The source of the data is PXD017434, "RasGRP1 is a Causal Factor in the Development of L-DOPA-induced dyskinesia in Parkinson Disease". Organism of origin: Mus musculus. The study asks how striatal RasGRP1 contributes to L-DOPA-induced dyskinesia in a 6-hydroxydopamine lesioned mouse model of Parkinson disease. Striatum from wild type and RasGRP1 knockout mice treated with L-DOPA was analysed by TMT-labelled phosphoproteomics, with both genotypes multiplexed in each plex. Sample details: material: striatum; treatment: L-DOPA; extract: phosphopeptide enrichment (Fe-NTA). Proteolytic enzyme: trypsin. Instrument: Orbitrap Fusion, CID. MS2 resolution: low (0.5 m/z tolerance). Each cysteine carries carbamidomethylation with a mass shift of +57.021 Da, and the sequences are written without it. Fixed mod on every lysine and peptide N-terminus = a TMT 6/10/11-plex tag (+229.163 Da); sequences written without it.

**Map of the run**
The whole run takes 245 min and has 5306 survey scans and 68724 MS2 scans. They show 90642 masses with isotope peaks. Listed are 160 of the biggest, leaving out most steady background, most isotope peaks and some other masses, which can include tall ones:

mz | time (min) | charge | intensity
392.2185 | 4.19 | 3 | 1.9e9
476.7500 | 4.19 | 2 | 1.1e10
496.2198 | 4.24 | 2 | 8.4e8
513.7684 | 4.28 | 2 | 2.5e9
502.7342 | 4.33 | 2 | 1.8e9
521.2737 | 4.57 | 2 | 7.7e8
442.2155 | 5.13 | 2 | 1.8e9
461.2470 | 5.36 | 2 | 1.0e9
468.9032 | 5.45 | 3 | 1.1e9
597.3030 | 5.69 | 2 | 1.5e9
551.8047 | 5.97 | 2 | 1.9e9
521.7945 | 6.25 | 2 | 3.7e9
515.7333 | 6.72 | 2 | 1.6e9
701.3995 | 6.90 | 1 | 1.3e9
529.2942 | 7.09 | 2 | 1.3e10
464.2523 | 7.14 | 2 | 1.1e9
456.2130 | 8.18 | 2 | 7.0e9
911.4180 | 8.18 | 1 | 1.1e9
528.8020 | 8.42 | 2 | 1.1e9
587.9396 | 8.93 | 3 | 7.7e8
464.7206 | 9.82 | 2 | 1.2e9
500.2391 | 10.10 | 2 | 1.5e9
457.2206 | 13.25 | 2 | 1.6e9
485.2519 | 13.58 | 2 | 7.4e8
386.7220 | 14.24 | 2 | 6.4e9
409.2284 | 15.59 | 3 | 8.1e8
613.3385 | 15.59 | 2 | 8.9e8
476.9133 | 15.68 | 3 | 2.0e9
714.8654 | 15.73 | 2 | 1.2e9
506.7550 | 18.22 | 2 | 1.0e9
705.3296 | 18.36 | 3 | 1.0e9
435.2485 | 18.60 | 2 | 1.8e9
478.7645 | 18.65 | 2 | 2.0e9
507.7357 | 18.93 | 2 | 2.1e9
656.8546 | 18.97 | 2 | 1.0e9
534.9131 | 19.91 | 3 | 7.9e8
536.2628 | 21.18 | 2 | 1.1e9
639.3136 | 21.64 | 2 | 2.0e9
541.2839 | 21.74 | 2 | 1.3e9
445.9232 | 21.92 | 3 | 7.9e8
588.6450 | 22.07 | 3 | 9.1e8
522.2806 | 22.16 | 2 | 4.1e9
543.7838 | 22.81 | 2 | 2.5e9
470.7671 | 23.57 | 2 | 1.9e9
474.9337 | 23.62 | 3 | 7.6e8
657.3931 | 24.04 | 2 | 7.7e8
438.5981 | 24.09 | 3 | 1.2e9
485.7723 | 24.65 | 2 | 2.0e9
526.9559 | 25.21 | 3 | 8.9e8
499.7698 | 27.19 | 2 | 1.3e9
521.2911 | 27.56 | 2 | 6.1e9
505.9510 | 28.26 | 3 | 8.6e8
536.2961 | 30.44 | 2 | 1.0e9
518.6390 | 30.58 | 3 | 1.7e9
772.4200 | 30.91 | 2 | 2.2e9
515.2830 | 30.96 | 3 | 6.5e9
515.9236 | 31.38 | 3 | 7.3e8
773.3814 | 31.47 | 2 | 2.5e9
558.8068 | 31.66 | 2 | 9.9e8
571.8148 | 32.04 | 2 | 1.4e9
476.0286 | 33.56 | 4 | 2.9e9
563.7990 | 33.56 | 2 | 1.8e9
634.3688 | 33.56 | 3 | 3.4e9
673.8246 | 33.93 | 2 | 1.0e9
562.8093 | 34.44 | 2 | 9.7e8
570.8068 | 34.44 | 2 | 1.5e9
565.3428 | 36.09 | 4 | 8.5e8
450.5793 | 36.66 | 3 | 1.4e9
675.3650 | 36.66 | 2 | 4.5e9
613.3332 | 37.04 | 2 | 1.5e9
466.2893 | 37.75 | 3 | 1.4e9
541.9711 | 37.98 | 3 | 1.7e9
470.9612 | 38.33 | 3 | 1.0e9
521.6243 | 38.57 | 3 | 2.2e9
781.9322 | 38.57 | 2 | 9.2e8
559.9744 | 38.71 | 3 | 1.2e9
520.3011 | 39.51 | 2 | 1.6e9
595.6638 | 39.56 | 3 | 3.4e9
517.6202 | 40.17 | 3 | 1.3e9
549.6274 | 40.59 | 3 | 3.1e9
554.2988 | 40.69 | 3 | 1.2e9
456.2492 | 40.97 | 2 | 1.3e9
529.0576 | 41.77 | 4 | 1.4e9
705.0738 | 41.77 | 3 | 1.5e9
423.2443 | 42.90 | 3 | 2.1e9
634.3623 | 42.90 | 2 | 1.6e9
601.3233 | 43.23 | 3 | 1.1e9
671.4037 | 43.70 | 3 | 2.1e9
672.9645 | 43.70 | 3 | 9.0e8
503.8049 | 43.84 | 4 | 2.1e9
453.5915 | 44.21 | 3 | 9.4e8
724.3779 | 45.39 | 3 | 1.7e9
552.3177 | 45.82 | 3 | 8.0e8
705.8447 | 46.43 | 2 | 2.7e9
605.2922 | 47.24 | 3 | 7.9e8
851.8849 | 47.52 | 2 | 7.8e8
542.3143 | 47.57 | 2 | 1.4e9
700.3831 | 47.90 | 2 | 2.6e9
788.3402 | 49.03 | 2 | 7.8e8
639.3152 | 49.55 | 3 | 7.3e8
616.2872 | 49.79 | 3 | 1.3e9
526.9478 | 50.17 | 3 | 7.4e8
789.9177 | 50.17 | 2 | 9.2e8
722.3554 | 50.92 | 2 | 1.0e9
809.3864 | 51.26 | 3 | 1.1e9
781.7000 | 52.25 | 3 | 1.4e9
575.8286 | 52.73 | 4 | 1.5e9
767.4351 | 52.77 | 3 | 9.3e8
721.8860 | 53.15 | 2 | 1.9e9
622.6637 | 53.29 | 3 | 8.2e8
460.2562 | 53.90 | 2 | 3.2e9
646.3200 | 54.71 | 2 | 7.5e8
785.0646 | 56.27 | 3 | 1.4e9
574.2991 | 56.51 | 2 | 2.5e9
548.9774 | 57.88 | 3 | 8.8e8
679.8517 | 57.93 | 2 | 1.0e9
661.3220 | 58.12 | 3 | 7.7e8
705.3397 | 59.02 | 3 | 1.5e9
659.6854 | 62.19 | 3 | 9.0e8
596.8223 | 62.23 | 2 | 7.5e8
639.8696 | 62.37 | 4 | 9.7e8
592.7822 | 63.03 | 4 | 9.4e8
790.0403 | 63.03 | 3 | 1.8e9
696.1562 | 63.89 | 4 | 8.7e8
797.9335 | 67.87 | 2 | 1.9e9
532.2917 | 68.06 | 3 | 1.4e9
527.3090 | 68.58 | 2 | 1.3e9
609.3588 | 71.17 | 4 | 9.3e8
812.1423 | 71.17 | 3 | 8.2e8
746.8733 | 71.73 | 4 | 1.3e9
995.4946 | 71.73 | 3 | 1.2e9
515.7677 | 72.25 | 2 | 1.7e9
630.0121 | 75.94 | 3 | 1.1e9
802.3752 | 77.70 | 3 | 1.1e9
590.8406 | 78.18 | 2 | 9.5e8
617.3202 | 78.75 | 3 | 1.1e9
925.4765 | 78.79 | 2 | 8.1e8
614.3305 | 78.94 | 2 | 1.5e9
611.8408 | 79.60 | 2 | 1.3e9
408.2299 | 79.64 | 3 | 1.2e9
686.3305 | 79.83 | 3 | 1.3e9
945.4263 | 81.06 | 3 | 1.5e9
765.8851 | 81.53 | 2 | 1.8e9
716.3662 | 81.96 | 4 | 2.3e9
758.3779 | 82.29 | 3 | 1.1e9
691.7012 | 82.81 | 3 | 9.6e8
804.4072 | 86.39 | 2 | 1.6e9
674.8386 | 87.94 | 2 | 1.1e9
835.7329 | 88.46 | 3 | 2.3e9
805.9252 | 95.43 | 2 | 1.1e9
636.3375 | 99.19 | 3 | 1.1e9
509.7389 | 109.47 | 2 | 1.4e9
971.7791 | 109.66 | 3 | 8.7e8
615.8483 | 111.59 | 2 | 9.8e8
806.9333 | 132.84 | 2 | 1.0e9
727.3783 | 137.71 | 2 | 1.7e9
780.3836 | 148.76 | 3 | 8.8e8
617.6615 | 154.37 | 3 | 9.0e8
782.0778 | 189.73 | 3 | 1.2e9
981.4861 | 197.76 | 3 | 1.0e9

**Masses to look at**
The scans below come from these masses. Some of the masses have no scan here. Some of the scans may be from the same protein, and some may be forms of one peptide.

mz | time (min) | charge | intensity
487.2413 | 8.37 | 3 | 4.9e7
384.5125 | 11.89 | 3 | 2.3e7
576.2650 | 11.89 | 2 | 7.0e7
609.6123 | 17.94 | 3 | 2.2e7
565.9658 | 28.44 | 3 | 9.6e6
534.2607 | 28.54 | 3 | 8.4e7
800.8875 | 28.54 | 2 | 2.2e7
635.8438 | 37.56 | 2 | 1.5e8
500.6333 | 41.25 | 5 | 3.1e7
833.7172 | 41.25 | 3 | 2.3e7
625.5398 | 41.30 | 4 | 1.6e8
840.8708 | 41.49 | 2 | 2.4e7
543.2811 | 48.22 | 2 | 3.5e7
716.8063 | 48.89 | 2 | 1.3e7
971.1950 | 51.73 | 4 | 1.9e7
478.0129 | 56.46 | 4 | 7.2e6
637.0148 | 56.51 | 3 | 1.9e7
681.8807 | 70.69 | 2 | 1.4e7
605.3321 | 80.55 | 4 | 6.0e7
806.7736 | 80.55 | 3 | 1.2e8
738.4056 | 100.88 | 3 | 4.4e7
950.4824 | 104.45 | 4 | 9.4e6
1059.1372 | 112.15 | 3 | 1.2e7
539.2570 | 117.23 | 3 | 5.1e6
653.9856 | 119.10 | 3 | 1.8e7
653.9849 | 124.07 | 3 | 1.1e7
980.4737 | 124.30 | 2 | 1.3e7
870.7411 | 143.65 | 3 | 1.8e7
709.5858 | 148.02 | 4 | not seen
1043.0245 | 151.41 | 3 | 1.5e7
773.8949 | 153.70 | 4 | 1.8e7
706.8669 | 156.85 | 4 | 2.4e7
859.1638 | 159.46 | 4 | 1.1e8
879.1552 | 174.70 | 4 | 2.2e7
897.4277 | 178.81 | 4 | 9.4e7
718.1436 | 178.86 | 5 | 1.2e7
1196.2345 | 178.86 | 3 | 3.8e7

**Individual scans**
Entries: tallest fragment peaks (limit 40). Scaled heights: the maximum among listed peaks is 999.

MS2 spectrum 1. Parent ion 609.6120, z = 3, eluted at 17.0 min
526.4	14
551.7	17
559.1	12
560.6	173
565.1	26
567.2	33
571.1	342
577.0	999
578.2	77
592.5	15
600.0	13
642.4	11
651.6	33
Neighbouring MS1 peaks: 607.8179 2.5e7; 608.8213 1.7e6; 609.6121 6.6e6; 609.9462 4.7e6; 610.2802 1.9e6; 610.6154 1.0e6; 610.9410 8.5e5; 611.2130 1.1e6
Peptide call: GTLGS[Phospho]SGSSGGSHPSSR - very low; else GTLGSSGSSGGSHPSS[Phospho]R - very low; else GTLGSSGSSGGSHPS[Phospho]SR - very low; else GT[Phospho]LGSSGSSGGSHPSSR - very low
The site of the modification is ambiguous.
Source protein: a variant or close relative of Abl interactor 2 (Abi2, P62484), if the peptide is right
Marked peaks, taking the likeliest candidate: prec-H3PO4+++ at 577.0

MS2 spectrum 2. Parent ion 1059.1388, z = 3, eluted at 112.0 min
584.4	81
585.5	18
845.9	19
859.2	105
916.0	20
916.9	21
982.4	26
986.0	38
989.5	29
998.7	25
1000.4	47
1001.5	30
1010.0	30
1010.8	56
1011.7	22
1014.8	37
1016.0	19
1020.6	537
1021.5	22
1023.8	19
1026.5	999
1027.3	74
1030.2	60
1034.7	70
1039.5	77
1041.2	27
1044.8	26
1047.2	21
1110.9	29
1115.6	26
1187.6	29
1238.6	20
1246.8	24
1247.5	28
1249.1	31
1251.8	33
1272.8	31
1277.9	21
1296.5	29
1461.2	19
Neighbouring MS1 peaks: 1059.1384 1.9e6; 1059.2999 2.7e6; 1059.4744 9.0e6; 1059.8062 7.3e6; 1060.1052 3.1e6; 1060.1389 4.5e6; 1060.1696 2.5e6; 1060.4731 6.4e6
Peptide call: S[Phospho]PQGSSESTSSDKEDDEATDYVFR - low; else SPQGSSESTS[Phospho]SDKEDDEATDYVFR - very low; else SPQGSSESTSS[Phospho]DKEDDEATDYVFR - very low; else SPQGSSEST[Phospho]SSDKEDDEATDYVFR - very low
The site of the modification is ambiguous.
Source protein: Small G protein signaling modulator 1 (Sgsm1, Q8BPQ7), if the peptide is right
Marked peaks, taking the likeliest candidate: prec-H3PO4+++ at 1026.5, y12++ at 859.2, y4 at 584.4, b16-H3PO4++ at 1039.5, y8 at 1000.4, y20++ at 1249.1, y8 isotope at 1001.5, b20++ at 1296.5, b20-H3PO4++ at 1247.5, y9 at 1115.6, y4 isotope at 585.5

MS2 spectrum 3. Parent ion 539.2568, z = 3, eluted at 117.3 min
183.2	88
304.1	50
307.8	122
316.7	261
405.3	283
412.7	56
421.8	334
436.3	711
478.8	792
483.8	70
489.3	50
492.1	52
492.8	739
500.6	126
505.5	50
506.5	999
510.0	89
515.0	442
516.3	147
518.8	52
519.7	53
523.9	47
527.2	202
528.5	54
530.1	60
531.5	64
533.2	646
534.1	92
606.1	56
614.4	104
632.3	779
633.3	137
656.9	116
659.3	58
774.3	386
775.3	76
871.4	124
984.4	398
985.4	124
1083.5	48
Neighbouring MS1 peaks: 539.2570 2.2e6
Peptide call: S[Phospho]FDDPIVQTER - very high
Source protein: Heat shock 70 kDa protein 4L (Hspa4l, P48722)
Marked peaks: prec-H3PO4+++ at 506.5, y5 at 632.3, b6++ at 492.8, b5++ at 436.3, y4 at 533.2, b6 at 984.4, b4 at 774.3, y7++ at 421.8, y3 at 405.3, y5++ at 316.7, b2-NH3 at 527.2, a2 or y4-NH3 at 516.3, y5 isotope at 633.3, b5 at 871.4, b6 isotope at 985.4, y5-H2O++ at 307.8, b9++ at 656.9, y5-H2O at 614.4, y4 isotope at 534.1, b4 isotope at 775.3, b6-H2O++ at 483.8, b3 at 659.3, y7-H2O++ at 412.7, y2 at 304.1, b7 at 1083.5

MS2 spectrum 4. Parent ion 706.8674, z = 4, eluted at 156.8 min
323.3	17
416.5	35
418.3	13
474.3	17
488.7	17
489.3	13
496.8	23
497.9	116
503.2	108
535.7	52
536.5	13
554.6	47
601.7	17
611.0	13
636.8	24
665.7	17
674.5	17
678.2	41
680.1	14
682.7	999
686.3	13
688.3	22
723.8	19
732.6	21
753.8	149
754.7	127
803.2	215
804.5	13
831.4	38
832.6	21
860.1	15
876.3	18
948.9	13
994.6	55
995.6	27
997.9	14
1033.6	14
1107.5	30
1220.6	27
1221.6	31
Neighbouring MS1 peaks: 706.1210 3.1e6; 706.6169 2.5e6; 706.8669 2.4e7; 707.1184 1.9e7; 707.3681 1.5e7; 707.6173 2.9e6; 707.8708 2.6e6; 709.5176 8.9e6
Peptide call: DCNLVYLIPHAVGS[Phospho]SEDLKR - moderate; else DCNLVYLIPHAVGSS[Phospho]EDLKR - very low
The site of the modification is ambiguous.
Source protein: D(1A) dopamine receptor (Drd1, Q61616)
Marked peaks, taking the likeliest candidate: prec-H3PO4++++ at 682.7, y12++ at 803.2, y12-H3PO4++ at 753.8, b6++ or y11-NH3+++ at 497.9, y12-H3PO4+++ or y11+++ at 503.2, b6 at 994.6, y12+++ at 535.7, b5 at 831.4, b7 at 1107.5, b8 at 1220.6, b6 isotope at 995.6, y10-H3PO4++ at 636.8, b4 at 732.6

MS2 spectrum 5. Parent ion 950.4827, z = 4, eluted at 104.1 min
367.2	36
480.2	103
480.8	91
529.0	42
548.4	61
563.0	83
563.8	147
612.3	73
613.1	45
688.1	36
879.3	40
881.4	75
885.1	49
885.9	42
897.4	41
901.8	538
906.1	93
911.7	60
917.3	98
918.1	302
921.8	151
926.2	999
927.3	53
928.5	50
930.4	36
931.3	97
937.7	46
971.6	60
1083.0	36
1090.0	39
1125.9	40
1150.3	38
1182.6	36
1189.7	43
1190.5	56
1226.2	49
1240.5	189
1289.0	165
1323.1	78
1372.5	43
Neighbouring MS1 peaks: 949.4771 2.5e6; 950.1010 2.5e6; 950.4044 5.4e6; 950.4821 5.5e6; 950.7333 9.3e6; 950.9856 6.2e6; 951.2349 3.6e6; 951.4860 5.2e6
Peptide call: HIKEEPLS[Phospho]EEEPCTSTAVPS[Phospho]PEKK - moderate
Source protein: Nucleolar protein 58 (Nop58, Q6DFW4), if the peptide is right
Marked peaks: prec-H3PO4++++ at 926.2, b18++ at 1289.0, y12++ or y13-H3PO4++ at 921.8, y5++ or y6-H3PO4++ at 563.8, b2 at 480.2, b11-H3PO4++ at 881.4, y6++ at 612.3, b5++ at 548.4, b17-H3PO4++ at 1190.5, b8-H3PO4++ at 688.1, b1 at 367.2

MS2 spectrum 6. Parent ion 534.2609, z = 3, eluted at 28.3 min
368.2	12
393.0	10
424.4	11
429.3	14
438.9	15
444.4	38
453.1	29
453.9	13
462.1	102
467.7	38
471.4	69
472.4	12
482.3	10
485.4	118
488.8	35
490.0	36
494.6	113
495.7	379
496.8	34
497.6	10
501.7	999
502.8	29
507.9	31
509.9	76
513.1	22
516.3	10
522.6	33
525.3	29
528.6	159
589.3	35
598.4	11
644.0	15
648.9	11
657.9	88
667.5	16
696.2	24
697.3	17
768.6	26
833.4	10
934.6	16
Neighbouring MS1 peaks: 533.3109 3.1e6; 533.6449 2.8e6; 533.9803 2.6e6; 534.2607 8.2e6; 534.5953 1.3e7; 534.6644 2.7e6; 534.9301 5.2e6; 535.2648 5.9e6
Peptide call: IQPVTHSGQHS[Phospho]T - moderate; else IQPVTHSGQHST[Phospho] - very low
The site of the modification is ambiguous.
Source protein: D(1A) dopamine receptor (Drd1, Q61616)
Marked peaks, taking the likeliest candidate: prec-H3PO4+++ at 501.7, prec-H2O+++ at 528.6, b11+++ at 494.6, b11-H3PO4+++ at 462.1, b10++ at 657.9, b2 at 471.4, b6-H2O++ at 444.4, y8++ at 467.7, b9++ at 589.3, b8++ at 525.3, b5 at 768.6, y6 at 696.2, b2 isotope at 472.4

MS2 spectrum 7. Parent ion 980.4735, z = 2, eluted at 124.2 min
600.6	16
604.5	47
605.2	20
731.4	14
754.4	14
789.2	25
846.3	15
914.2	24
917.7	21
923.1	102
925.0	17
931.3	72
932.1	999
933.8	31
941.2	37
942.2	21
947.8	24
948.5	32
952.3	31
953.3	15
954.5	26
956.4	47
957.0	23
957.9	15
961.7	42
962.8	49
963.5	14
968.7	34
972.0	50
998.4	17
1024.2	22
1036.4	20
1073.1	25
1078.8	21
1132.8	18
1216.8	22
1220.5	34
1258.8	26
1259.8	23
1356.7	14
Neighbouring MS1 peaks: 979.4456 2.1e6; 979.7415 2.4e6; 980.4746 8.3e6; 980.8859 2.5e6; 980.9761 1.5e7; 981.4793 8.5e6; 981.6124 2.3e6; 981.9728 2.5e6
Peptide call: EQLMNSSLGS[Phospho]GTASLR - low; else EQLMNS[Phospho]SLGSGTASLR - very low
The site of the modification is ambiguous.
Source protein: Disks large homolog 4 (Dlg4, Q62108), if the peptide is right
Marked peaks, taking the likeliest candidate: y9-H2O at 923.1, y9 at 941.2, b6-H2O at 914.2, y9 isotope at 942.2

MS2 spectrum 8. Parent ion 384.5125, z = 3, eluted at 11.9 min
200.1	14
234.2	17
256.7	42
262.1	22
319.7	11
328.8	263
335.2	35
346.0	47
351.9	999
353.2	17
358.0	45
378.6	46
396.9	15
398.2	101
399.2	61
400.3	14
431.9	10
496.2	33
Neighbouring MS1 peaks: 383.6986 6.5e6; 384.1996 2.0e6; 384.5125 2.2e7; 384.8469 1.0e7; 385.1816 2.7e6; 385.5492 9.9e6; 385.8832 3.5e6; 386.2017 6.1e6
Peptide call: VS[Phospho]PCHSR - high
Source protein: Kazrin (Kazn, Q69ZS8)
Marked peaks: prec-H3PO4+++ at 351.9, y5++ at 328.8, b2-H3PO4 at 398.2, prec-H2O+++ at 378.6, b2 at 496.2, y2 at 262.1

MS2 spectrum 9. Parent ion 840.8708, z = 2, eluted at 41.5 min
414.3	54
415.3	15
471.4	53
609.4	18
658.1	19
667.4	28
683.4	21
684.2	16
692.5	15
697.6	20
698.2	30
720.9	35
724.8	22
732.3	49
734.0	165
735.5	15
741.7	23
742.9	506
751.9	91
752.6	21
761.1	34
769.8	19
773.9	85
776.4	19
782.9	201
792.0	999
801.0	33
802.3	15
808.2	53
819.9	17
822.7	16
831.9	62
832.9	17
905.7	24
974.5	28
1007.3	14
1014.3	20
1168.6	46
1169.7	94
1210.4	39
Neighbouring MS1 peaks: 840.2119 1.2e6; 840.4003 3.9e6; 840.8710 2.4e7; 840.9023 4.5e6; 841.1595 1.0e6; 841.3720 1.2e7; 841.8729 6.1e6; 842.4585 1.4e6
Peptide call: IQPVTHS[Phospho]GQHS[Phospho]T - moderate; else IQPVT[Phospho]HSGQHS[Phospho]T - very low; else IQPVTHS[Phospho]GQHST[Phospho] - very low
The site of the modification is ambiguous.
Source protein: D(1A) dopamine receptor (Drd1, Q61616)
Marked peaks, taking the likeliest candidate: prec-H3PO4++ at 792.0, prec-H2O++ at 831.9, b2 at 471.4, b11-H3PO4++ at 732.3, y10 at 1210.4, b4 at 667.4, b7-H3PO4 at 974.5, b6 at 905.7, y8 at 1014.3

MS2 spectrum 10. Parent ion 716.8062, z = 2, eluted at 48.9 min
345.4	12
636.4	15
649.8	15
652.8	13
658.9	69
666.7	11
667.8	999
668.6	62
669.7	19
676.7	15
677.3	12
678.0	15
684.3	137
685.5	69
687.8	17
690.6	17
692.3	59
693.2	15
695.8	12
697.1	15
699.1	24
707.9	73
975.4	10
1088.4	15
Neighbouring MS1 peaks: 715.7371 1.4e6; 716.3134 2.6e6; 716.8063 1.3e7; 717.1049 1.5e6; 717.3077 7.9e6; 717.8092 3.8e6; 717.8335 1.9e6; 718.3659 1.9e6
Peptide call: DWGS[Phospho]SSGSQGR - low; else DWGSSSGS[Phospho]QGR - very low; else DWGSSS[Phospho]GSQGR - very low; else DWGSS[Phospho]SGSQGR - very low
The site of the modification is ambiguous.
Source protein: Disks large homolog 4 (Dlg4, Q62108)
Marked peaks, taking the likeliest candidate: prec-H3PO4++ at 667.8, prec-H2O++ at 707.9, b8-H3PO4 at 975.4

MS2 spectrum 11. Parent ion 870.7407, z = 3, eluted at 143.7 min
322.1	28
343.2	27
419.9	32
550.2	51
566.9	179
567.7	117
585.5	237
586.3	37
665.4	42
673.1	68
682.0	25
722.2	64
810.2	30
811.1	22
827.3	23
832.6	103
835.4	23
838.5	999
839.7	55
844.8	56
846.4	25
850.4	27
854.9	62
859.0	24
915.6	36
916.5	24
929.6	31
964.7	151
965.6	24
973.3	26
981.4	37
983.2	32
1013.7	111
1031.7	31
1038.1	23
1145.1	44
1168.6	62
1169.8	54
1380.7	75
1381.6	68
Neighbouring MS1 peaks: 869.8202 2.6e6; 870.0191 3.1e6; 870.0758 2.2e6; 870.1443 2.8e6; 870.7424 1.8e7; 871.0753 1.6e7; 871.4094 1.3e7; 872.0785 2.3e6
Peptide call: ILEPRPQS[Phospho]PDLCDDDVEFR - very high
Source protein: Septin-4 (Septin4, P28661)
Marked peaks: b3 at 585.5, b8-H3PO4++ at 566.9, b14-H2O++ or y16-H3PO4++ at 964.7, y16++ at 1013.7, y11 at 1380.7, b10-H3PO4++ at 673.1, y11 isotope at 1381.6, b10++ at 722.2, y9 at 1168.6, y4 at 550.2, b17++ at 1145.1, y5 at 665.4, b3 isotope at 586.3, b5++ at 419.9, b16-H3PO4++ at 1031.7, y2 at 322.1, b1 at 343.2

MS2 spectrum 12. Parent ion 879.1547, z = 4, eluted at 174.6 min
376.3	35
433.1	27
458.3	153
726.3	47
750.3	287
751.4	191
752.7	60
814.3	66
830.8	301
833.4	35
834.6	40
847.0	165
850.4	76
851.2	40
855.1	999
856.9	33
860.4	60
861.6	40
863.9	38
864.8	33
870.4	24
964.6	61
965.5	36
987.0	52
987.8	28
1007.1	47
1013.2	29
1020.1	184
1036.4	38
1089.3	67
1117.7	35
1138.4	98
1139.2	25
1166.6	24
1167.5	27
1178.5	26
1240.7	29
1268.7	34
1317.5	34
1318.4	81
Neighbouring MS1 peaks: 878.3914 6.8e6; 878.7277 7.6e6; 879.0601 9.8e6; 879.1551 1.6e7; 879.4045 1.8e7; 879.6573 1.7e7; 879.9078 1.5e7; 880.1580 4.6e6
Peptide call: LDPYDS[Phospho]S[Phospho]EDDKEYVGFATLPNQVHR - moderate
Source protein: Septin-4 (Septin4, P28661), if the peptide is right
Marked peaks: prec-H3PO4++++ at 855.1, y6 at 750.3, b2 at 458.3, b14++ at 1138.4, b14-H3PO4++ at 1089.3, y8 at 964.6, b12++ at 1007.1, y8 isotope at 965.5, b15-H3PO4++ at 1117.7, b5 at 833.4, b7 at 1167.5, b15++ at 1166.6

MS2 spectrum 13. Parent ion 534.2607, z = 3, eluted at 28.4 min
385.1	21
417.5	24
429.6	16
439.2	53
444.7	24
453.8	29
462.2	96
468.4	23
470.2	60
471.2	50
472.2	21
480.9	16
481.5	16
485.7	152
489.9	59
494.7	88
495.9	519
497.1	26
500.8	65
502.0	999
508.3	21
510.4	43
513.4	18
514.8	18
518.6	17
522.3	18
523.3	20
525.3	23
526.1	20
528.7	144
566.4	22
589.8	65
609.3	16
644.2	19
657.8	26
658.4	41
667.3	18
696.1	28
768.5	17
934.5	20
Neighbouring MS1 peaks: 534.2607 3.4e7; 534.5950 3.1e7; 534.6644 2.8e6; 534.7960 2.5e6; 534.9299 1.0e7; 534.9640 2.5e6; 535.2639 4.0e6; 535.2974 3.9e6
Peptide call: IQPVTHSGQHS[Phospho]T - high; else IQPVTHSGQHST[Phospho] - very low
The site of the modification is ambiguous.
Source protein: D(1A) dopamine receptor (Drd1, Q61616)
Marked peaks, taking the likeliest candidate: prec-H3PO4+++ at 502.0, prec-H2O+++ at 528.7, b11-H3PO4+++ at 462.2, b11+++ at 494.7, y6 at 696.1, b8++ at 525.3

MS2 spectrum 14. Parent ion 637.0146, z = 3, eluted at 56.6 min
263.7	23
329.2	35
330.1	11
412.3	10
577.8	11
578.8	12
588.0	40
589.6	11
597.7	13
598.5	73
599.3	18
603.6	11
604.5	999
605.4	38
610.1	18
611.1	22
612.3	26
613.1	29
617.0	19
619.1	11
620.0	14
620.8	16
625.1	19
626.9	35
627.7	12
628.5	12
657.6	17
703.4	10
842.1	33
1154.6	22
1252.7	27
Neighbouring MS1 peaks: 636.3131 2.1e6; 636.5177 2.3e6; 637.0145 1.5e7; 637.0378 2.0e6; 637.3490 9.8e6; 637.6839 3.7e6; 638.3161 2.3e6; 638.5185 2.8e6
Peptide call: RRDPS[Phospho]LEEIQK - high
Source protein: Stathmin-4 (Stmn4, P63042)
Marked peaks: prec-H3PO4+++ at 604.5, y8++ at 626.9, b3++ at 329.2, y8 at 1252.7, y8-H3PO4 at 1154.6

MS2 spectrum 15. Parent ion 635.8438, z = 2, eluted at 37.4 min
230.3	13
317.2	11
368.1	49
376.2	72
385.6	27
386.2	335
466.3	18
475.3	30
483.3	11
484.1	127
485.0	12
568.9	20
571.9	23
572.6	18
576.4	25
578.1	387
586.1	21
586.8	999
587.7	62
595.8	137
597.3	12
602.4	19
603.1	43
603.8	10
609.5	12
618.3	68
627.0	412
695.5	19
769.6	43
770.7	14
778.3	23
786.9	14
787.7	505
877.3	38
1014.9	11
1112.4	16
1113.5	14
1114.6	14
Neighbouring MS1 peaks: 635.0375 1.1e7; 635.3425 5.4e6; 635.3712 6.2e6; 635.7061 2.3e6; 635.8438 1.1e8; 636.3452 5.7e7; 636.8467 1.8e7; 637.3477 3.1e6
Peptide call: SS[Phospho]PNTVK - high
Source protein: Muscarinic acetylcholine receptor M1 (Chrm1, P12657)
Marked peaks: prec-H3PO4++ at 586.8, y5 at 787.7, prec-H2O++ at 627.0, b2-H3PO4 at 386.2, b2 at 484.1, y1 at 376.2, y5-H2O at 769.6, b6-H2O at 877.3, y2 at 475.3, y3 at 576.4, b5-H2O at 778.3, y5-H2O isotope at 770.7, b2 isotope at 485.0, b4-H3PO4 at 597.3, b3-H3PO4 at 483.3

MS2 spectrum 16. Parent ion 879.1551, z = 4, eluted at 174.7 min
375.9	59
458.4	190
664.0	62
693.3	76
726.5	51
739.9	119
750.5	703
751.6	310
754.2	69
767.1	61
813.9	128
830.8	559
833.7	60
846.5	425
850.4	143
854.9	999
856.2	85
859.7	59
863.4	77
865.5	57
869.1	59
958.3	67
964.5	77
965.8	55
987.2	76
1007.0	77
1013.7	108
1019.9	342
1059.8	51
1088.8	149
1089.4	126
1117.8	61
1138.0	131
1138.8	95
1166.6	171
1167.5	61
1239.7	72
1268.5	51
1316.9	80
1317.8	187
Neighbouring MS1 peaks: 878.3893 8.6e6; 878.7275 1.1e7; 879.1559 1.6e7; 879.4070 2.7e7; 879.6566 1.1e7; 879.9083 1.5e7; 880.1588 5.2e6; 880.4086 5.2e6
Peptide call: LDPYDS[Phospho]S[Phospho]EDDKEYVGFATLPNQVHR - moderate; else LDPY[Phospho]DS[Phospho]SEDDKEYVGFATLPNQVHR - very low; else LDPY[Phospho]DSS[Phospho]EDDKEYVGFATLPNQVHR - very low
The site of the modification is ambiguous.
Source protein: Septin-4 (Septin4, P28661)
Marked peaks, taking the likeliest candidate: prec-H3PO4++++ at 854.9, y6 at 750.5, y7-NH3 at 846.5, y23+++ at 1019.9, b2 at 458.4, b15++ at 1166.6, b13++ at 1088.8, b14++ at 1138.0, b14-H3PO4++ at 1089.4, y23-H2O+++ at 1013.7, y7 at 863.4, y8 at 964.5, b12++ at 1007.0, y11 at 1239.7, b12-H3PO4++ at 958.3, b15-H3PO4++ at 1117.8, b5 at 833.7, y6++ at 375.9, a8 at 1268.5

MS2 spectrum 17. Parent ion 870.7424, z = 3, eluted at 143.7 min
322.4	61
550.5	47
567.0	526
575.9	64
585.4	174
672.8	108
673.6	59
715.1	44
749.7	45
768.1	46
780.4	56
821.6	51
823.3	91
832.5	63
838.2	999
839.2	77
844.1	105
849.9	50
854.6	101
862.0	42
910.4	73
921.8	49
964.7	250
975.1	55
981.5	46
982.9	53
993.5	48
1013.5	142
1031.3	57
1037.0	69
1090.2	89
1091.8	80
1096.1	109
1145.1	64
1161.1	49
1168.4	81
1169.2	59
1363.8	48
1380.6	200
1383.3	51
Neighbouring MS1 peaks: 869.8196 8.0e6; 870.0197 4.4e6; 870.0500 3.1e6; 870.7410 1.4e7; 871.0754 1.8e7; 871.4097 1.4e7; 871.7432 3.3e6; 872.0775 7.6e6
The same precursor as scan 11 and at about the same time. Shared peaks include that scan's b3, b17++, y2, y4, y9, y11 and y16++.
Peptide call: ILEPRPQS[Phospho]PDLCDDDVEFR - very high
Source protein: Septin-4 (Septin4, P28661)
Marked peaks: prec-H3PO4+++ at 838.2, b8-H3PO4++ at 567.0, y16-H3PO4++ or b14-H2O++ at 964.7, y11 at 1380.6, b3 at 585.4, y16++ at 1013.5, b17-H3PO4++ at 1096.1, b10-H3PO4++ at 672.8, y9 at 1168.4, y9-H2O++ at 575.9, b17++ at 1145.1, y2 at 322.4, y6 at 780.4, b5-NH3 at 821.6, y4 at 550.5

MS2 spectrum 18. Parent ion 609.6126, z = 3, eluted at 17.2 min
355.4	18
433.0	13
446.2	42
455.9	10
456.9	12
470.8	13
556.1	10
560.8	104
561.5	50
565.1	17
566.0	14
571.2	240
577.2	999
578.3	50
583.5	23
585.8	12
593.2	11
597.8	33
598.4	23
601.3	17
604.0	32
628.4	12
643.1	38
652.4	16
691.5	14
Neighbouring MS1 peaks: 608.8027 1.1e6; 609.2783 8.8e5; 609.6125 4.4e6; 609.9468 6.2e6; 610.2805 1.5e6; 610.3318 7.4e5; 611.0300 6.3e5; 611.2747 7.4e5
Peptide call: GTLGSSGSSGGS[Phospho]HPSSR - low; else GTLGSSGSS[Phospho]GGSHPSSR - very low; else GTLGSSGS[Phospho]SGGSHPSSR - very low; else GTLGSS[Phospho]GSSGGSHPSSR - very low
The site of the modification is ambiguous.
Source protein: a variant or close relative of Abl interactor 2 (Abi2, P62484), if the peptide is right
Marked peaks, taking the likeliest candidate: prec-H3PO4+++ at 577.2, y4 at 446.2

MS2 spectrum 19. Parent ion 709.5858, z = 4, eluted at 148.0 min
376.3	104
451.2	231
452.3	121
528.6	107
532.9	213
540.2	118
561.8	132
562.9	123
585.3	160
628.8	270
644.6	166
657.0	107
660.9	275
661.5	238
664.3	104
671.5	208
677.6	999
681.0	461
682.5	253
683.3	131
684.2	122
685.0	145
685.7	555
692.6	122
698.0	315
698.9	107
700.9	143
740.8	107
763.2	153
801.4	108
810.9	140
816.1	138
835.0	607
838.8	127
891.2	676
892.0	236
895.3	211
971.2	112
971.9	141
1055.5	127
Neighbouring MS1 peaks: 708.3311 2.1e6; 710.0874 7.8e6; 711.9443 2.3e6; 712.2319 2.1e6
Peptide call: PQILEPRPQS[Phospho]PDLCDDDVEFR - low
Source protein: Septin-4 (Septin4, P28661), if the peptide is right
Marked peaks: b13++ at 891.2, y3 at 451.2, y7 at 895.3, y6-NH3 at 763.2, y13++ at 838.8, y8 at 1055.5, a3 at 540.2, b14++ at 971.2, b4-NH3 at 664.3

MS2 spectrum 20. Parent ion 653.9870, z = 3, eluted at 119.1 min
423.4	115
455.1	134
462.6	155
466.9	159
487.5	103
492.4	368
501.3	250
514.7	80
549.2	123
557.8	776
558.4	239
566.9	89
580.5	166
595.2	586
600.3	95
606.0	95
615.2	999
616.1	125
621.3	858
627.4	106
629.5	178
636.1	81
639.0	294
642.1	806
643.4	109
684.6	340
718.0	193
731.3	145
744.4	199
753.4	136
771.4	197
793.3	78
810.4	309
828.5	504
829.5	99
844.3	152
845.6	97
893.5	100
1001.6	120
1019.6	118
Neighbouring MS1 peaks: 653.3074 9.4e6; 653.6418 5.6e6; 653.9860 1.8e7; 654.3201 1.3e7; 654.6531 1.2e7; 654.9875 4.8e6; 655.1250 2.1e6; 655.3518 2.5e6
Peptide call: EQLMNSSLGSGTAS[Phospho]LR - moderate; else EQLMNSSLGSGT[Phospho]ASLR - very low
The site of the modification is ambiguous.
Source protein: Disks large homolog 4 (Dlg4, Q62108)
Marked peaks, taking the likeliest candidate: y12++ at 615.2, prec-H3PO4+++ at 621.3, b9++ at 595.2, y8 at 828.5, y6 at 684.6, b10++ at 639.0, y11++ at 558.4, b13-H2O++ at 744.4, y7 at 771.4, b12++ at 718.0, b4 at 731.3, b13++ or y7-H2O at 753.4, y3 at 455.1, b7-H2O at 1001.6, b7 at 1019.6, y5 at 627.4, b2 at 487.5, b15++ at 893.5, y8 isotope at 829.5, b5 at 845.6, b3 at 600.3, b8++ at 566.9, y10++ at 514.7, y15-NH3++ at 793.3

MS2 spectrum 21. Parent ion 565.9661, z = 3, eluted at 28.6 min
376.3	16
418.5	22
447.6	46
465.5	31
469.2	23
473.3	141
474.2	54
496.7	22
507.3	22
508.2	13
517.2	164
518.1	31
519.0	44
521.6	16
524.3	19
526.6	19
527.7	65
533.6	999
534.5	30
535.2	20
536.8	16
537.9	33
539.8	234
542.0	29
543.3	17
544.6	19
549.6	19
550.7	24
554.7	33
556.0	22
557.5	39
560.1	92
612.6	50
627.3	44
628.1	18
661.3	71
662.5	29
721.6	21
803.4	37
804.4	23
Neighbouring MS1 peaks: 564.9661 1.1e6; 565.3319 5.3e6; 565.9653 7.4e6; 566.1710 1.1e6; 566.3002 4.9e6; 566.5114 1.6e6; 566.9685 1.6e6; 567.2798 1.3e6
Peptide call: SGSAEAAPRS[Phospho]PK - high
Source protein: Rab effector MyRIP (Myrip, Q8K3I4)
Marked peaks: prec-H3PO4+++ at 533.6, y2 at 473.3, prec-H2O+++ at 560.1, b5 at 661.3, y2 isotope at 474.2, b7 at 803.4, b5 isotope at 662.5, b7 isotope at 804.4, y7-H3PO4++ at 469.2

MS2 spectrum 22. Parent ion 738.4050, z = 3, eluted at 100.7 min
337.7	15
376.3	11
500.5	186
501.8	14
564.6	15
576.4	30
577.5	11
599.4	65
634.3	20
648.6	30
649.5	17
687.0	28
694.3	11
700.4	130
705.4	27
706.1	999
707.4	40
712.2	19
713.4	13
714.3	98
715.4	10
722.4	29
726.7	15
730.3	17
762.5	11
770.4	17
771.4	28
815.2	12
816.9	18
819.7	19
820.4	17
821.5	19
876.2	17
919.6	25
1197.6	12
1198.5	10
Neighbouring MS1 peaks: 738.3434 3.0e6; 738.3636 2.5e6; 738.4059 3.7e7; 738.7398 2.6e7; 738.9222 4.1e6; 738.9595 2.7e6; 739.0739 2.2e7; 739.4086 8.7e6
Peptide call: SKPLDQS[Phospho]VEDLSK - high
Source protein: Formin-like protein 1 (Fmnl1, Q9JL26)
Marked peaks: prec-H3PO4+++ at 706.1, b5++ at 500.5, b8-H3PO4++ at 648.6, y3 at 576.4, y10++ at 722.4, b3 at 771.4, y3 isotope at 577.5

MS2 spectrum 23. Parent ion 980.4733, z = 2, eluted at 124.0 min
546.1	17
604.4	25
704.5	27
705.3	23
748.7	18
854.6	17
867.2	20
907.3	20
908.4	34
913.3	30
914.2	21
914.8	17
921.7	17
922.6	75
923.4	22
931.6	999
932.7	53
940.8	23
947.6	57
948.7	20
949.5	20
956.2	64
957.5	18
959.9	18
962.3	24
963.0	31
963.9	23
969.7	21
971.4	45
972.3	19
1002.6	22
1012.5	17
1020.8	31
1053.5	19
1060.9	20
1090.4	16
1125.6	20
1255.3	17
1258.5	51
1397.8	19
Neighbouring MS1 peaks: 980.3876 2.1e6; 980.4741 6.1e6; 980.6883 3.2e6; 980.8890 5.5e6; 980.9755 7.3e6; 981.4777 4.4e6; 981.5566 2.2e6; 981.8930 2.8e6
Peptide call: EQLMNS[Phospho]SLGSGTASLR - low; else EQLMNSS[Phospho]LGSGTASLR - very low; else EQLMNSSLGS[Phospho]GTASLR - very low
The site of the modification is ambiguous.
Source protein: Disks large homolog 4 (Dlg4, Q62108), if the peptide is right
Marked peaks, taking the likeliest candidate: prec-H3PO4++ at 931.6, b10-H3PO4 at 1258.5, y6 at 604.4

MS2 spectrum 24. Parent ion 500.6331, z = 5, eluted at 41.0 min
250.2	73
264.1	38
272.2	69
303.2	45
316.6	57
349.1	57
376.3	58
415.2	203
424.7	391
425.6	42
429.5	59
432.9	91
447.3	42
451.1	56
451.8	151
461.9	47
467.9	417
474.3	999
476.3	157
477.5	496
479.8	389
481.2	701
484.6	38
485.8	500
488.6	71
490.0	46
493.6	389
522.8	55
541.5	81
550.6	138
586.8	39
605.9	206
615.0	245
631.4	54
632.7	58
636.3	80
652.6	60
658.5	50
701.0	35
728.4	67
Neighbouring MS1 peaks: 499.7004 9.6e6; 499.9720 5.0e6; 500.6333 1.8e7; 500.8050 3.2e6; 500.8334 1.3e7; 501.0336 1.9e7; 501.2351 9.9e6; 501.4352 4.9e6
Peptide call: CHAEHT[Phospho]PEEEIDHTGAK - high
Source protein: Heat shock 70 kDa protein 4L (Hspa4l, P48722)
Marked peaks: b6-H3PO4++ at 474.3, prec-H3PO4^5 at 481.2, y11+++ or y7++ at 485.8, b9+++ at 467.9, b8+++ at 424.7, y9++ at 615.0, y9-H2O++ at 605.9, y8++ at 550.6, b5++ at 432.9, y8-H2O++ at 541.5, b8++ at 636.3, y1 at 376.3, b7-H3PO4++ at 522.8, y2 at 447.3, b9++ at 701.0

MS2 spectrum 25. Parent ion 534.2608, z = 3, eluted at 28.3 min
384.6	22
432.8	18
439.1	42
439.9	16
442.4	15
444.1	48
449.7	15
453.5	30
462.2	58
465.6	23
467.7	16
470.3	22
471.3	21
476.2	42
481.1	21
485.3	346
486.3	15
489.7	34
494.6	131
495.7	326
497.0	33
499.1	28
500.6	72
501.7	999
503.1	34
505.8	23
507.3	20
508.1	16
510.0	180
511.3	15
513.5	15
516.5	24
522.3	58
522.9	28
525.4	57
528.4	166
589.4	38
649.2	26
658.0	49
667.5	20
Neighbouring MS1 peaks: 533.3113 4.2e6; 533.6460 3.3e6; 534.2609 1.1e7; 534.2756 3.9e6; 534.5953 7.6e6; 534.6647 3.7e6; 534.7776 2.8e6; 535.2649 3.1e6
Peptide call: IQPVTHSGQHS[Phospho]T - high; else IQPVTHSGQHST[Phospho] - very low
The site of the modification is ambiguous.
Source protein: D(1A) dopamine receptor (Drd1, Q61616)
Marked peaks, taking the likeliest candidate: prec-H3PO4+++ at 501.7, prec-H2O+++ at 528.4, b11+++ at 494.6

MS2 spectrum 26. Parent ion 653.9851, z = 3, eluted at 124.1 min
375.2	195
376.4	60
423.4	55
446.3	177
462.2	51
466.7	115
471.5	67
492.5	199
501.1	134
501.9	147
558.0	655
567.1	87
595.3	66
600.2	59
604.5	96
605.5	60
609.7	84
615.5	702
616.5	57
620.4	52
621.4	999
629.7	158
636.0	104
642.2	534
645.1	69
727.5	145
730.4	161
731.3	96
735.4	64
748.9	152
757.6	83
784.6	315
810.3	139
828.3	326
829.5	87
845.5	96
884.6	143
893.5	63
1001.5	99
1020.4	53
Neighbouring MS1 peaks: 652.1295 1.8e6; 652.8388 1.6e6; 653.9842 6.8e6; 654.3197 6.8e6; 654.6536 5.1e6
Peptide call: EQLMNSSLGS[Phospho]GTASLR - high; else EQLMNSSLGSGT[Phospho]ASLR - very low
The site of the modification is ambiguous.
Source protein: Disks large homolog 4 (Dlg4, Q62108)
Marked peaks, taking the likeliest candidate: prec-H3PO4+++ at 621.4, y12++ at 615.5, b8-H2O++ or y11++ at 558.0, y8 at 828.3, b13-H2O++ at 784.6, y3 at 375.2, y4 at 446.3, y8-H3PO4 at 730.4, b12-H2O++ at 748.9, b15-H2O++ at 884.6, b7-H2O at 1001.5, b5 at 845.5, y6 at 604.5, b8++ at 567.1, y9++ at 471.5, b9++ at 595.3, b15++ at 893.5, b3 at 600.2, y9-H2O++ at 462.2

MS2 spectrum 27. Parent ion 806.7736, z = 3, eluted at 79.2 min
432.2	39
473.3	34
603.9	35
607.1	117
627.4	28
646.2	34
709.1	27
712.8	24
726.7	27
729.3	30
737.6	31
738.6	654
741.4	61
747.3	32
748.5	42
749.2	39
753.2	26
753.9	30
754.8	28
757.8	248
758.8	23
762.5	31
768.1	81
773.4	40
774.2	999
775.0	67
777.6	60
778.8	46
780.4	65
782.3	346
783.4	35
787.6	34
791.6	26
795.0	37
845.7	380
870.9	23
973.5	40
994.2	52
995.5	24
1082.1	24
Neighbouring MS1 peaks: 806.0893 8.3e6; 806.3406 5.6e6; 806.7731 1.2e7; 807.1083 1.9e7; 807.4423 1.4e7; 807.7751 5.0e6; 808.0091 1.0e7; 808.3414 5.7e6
Peptide call: TTPPTQKPPS[Phospho]PPMSGK - high
Source protein: Abl interactor 2 (Abi2, P62484)
Marked peaks: prec-H3PO4+++ at 774.2, b10-H3PO4++ at 738.6, y6 at 845.7, y10++ at 782.3, b7++ at 607.1, y5 at 748.5, b2 at 432.2, y9++ at 603.9

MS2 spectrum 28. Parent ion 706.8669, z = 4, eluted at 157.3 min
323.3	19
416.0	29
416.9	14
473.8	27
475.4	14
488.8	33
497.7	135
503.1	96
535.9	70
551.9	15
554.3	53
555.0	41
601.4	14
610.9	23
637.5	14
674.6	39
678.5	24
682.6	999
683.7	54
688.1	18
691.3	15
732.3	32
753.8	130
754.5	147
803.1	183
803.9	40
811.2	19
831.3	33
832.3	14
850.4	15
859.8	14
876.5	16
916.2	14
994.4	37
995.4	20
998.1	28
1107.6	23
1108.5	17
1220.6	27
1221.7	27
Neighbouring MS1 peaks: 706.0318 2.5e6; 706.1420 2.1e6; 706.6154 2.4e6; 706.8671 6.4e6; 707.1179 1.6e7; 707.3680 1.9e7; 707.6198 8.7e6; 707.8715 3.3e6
Peptide call: DCNLVYLIPHAVGS[Phospho]SEDLKR - moderate; else DCNLVYLIPHAVGSS[Phospho]EDLKR - very low
The site of the modification is ambiguous.
Source protein: D(1A) dopamine receptor (Drd1, Q61616)
Marked peaks, taking the likeliest candidate: prec-H3PO4++++ at 682.6, y12++ at 803.1, y11++ or b11-H2O++ at 754.5, b6++ or y11-NH3+++ at 497.7, y12-H3PO4+++ or y11+++ at 503.1, y12+++ at 535.9, b7++ at 554.3, b6 at 994.4, b5 at 831.3, y6++ at 488.8, b4 at 732.3, b8 at 1220.6, b7 at 1107.6, b6 isotope at 995.4, b7 isotope at 1108.5, b5 isotope at 832.3

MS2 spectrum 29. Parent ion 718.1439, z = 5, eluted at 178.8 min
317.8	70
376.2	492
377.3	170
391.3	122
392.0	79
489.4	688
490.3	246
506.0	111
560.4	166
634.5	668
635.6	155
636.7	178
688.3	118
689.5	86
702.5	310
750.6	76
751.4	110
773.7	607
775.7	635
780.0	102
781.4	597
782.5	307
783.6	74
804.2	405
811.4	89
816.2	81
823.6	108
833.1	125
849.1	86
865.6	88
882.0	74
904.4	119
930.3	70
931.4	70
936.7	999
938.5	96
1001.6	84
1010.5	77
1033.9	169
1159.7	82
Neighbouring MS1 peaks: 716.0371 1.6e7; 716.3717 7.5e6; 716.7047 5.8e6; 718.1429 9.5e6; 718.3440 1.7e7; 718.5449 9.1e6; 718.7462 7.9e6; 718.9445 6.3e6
Peptide call: IYQFPDCDS[Phospho]DEDEDFKLQDQALK - very high
Source protein: Septin-4 (Septin4, P28661)
Marked peaks: y2 at 489.4, b3 at 634.5, y15+++ at 773.7, b4 at 781.4, y1 at 376.2, b4 isotope at 782.5, y2 isotope at 490.3, y12+++ at 636.7, y1 isotope at 377.3, y3 at 560.4, b3 isotope at 635.6, b4++ at 391.3, y17+++ at 865.6, b12-H3PO4++ at 849.1, b3++ at 317.8

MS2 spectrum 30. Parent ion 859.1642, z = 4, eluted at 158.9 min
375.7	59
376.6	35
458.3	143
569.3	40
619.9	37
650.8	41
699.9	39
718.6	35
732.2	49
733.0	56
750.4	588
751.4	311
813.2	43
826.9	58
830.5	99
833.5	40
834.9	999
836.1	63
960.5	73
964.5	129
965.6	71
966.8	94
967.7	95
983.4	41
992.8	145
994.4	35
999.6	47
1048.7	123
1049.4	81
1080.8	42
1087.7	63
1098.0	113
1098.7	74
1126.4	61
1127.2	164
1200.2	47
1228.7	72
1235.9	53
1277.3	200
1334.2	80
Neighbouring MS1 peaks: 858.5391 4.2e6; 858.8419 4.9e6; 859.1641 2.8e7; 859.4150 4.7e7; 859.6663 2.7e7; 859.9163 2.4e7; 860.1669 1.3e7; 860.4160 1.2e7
Peptide call: LDPYDS[Phospho]SEDDKEYVGFATLPNQVHR - low; else LDPYDSS[Phospho]EDDKEYVGFATLPNQVHR - low
The site of the modification is ambiguous.
Source protein: Septin-4 (Septin4, P28661)
Marked peaks, taking the likeliest candidate: prec-H3PO4++++ at 834.9, y6 at 750.4, b18-H2O++ at 1277.3, y23+++ at 992.8, b2 at 458.3, y8 at 964.5, b13++ at 1048.7, b14++ at 1098.0, b12++ at 966.8, b14-H3PO4++ at 1049.4, y8 isotope at 965.6, y6++ at 375.7, b17++ at 1235.9, b16++ at 1200.2, b13-H3PO4++ at 999.6, b5 at 833.5, b4 at 718.6

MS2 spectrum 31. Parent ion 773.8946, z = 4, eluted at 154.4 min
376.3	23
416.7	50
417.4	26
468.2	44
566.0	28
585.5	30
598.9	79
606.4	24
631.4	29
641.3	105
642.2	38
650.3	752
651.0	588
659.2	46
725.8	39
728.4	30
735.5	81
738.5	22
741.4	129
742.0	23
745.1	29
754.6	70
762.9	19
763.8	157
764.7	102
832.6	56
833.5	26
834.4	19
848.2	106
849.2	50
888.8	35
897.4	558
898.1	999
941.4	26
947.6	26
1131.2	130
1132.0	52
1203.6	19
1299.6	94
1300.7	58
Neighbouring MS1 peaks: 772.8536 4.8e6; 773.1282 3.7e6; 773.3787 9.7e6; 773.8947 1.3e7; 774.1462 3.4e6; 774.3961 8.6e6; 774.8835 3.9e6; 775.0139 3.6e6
Peptide call: LTRES[Phospho]GTDFPIPAVPPGTDPETEK - low; else LTRESGT[Phospho]DFPIPAVPPGTDPETEK - very low; else LT[Phospho]RESGTDFPIPAVPPGTDPETEK - very low
The site of the modification is ambiguous.
Source protein: Septin-4 (Septin4, P28661)
Marked peaks, taking the likeliest candidate: y10++ at 650.3, b14++ or b15-H3PO4++ at 897.4, b12-H3PO4++ or b11++ at 763.8, b19++ at 1131.2, b13++ at 848.2, y10 at 1299.6, y4 at 735.5, y10 isotope at 1300.7, y5 at 832.6, b8++ at 585.5, y6 at 947.6, y5 isotope at 833.5, y3 at 606.4, y1 at 376.3

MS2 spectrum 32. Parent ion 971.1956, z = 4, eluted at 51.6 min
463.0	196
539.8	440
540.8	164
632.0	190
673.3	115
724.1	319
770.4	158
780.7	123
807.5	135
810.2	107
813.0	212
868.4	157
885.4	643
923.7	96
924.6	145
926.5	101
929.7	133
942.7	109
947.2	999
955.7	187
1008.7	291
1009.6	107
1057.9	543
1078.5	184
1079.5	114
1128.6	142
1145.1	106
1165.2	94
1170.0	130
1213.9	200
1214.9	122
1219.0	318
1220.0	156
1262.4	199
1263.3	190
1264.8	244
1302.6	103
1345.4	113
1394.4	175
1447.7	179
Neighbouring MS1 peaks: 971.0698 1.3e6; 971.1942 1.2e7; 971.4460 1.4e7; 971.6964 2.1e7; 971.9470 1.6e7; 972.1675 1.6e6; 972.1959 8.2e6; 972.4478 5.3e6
Peptide call: RDSDM[Oxidation]ASHIQQPGGHGNPGPAPS[Phospho]PSPGPGPGPGASER - moderate; else RDSDM[Oxidation]ASHIQQPGGHGNPGPAPSPS[Phospho]PGPGPGPGASER - very low; else RDSDM[Oxidation]AS[Phospho]HIQQPGGHGNPGPAPSPSPGPGPGPGASER - very low; else RDS[Phospho]DM[Oxidation]ASHIQQPGGHGNPGPAPSPSPGPGPGPGASER - very low
The site of the modification is ambiguous.
Source protein: Asc-type amino acid transporter 1 (Slc7a10, P63115)
Marked peaks, taking the likeliest candidate: y12++ at 539.8, y10++ at 463.0, y14++ at 632.0, y12 at 1078.5, y8 at 770.4, y10 at 924.6, y7 at 673.3, y12 isotope at 1079.5

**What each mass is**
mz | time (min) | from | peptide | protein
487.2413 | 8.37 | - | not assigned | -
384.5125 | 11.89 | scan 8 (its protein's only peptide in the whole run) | VS[Phospho]PCHSR | Kazn (rests on one peptide)
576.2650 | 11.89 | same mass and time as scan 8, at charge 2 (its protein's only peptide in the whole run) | VS[Phospho]PCHSR | Kazn (rests on one peptide)
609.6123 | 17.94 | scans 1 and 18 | GTLGSSGSSGGS[Phospho]HPSSR (only a guess) | a variant or close relative of Abi2, if the peptide is right
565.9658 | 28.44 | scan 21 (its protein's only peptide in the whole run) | SGSAEAAPRS[Phospho]PK | Myrip (rests on one peptide)
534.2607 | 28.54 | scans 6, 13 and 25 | IQPVTHSGQHS[Phospho]T (site uncertain) | Drd1
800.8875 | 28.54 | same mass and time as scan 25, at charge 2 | IQPVTHSGQHS[Phospho]T (site uncertain) | Drd1
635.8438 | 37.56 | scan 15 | SS[Phospho]PNTVK | Chrm1
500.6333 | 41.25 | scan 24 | CHAEHT[Phospho]PEEEIDHTGAK | Hspa4l
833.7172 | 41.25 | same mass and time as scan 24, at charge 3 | CHAEHT[Phospho]PEEEIDHTGAK | Hspa4l
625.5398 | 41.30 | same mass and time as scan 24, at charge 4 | CHAEHT[Phospho]PEEEIDHTGAK | Hspa4l
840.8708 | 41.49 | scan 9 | IQPVTHS[Phospho]GQHS[Phospho]T (site uncertain) | Drd1
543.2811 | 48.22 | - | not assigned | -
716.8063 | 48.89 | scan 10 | DWGS[Phospho]SSGSQGR (site uncertain) | Dlg4
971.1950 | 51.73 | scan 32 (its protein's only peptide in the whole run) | RDSDM[Oxidation]ASHIQQPGGHGNPGPAPS[Phospho]PSPGPGPGPGASER (site uncertain) | Slc7a10 (rests on one peptide)
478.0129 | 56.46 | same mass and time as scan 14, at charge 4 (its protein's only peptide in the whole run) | RRDPS[Phospho]LEEIQK | Stmn4 (rests on one peptide)
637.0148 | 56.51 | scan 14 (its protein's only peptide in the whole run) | RRDPS[Phospho]LEEIQK | Stmn4 (rests on one peptide)
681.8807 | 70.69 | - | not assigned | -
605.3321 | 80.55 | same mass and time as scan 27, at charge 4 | TTPPTQKPPS[Phospho]PPMSGK | Abi2
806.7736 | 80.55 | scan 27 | TTPPTQKPPS[Phospho]PPMSGK | Abi2
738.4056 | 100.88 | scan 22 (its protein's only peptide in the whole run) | SKPLDQS[Phospho]VEDLSK | Fmnl1 (rests on one peptide)
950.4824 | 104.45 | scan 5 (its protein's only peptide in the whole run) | HIKEEPLS[Phospho]EEEPCTSTAVPS[Phospho]PEKK (uncertain) | Nop58, if the peptide is right (rests on one peptide)
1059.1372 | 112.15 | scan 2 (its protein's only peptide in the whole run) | S[Phospho]PQGSSESTSSDKEDDEATDYVFR (only a guess) | Sgsm1, if the peptide is right (rests on one peptide)
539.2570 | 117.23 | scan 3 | S[Phospho]FDDPIVQTER | Hspa4l
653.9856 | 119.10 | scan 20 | EQLMNSSLGSGTAS[Phospho]LR (site uncertain) | Dlg4
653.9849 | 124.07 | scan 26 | EQLMNSSLGS[Phospho]GTASLR (site uncertain) | Dlg4
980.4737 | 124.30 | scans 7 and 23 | EQLMNSSLGS[Phospho]GTASLR (only a guess) | Dlg4, if the peptide is right
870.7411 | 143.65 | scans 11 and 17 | ILEPRPQS[Phospho]PDLCDDDVEFR | Septin4
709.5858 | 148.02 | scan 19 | PQILEPRPQS[Phospho]PDLCDDDVEFR (only a guess) | Septin4, if the peptide is right
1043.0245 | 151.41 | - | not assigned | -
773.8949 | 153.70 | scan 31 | LTRES[Phospho]GTDFPIPAVPPGTDPETEK (site uncertain) | Septin4
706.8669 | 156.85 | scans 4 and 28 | DCNLVYLIPHAVGS[Phospho]SEDLKR (site uncertain) | Drd1
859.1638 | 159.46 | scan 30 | LDPYDS[Phospho]SEDDKEYVGFATLPNQVHR (site uncertain) | Septin4
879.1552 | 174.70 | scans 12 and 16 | LDPYDS[Phospho]S[Phospho]EDDKEYVGFATLPNQVHR (uncertain) | Septin4, if the peptide is right
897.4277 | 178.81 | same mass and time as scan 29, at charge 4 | IYQFPDCDS[Phospho]DEDEDFKLQDQALK | Septin4
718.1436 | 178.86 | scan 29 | IYQFPDCDS[Phospho]DEDEDFKLQDQALK | Septin4
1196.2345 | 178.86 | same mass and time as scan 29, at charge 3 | IYQFPDCDS[Phospho]DEDEDFKLQDQALK | Septin4

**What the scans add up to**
- Scans 3 and 24: 2 peptides of Heat shock 70 kDa protein 4L (Hspa4l, P48722). These scans cover residues 74-84 and 540-556 of its 838 residues.
- Scans 4, 6, 9, 13, 25 and 28: 2 peptides of D(1A) dopamine receptor (Drd1, Q61616). These scans cover residues 384-403 and 435-446 of its 446 residues.
- Scans 10, 20 and 26: 2 peptides of Disks large homolog 4 (Dlg4, Q62108). These scans cover residues 409-424 and 506-516 of its 724 residues. Scans 7 and 23 may belong here too.
- Scans 11, 16, 17, 29, 30 and 31: 4 peptides of Septin-4 (Septin4, P28661). These scans cover residues 61-79, 112-136, 317-339 and 428-451 of its 478 residues. Scans 12 and 19 may belong here too.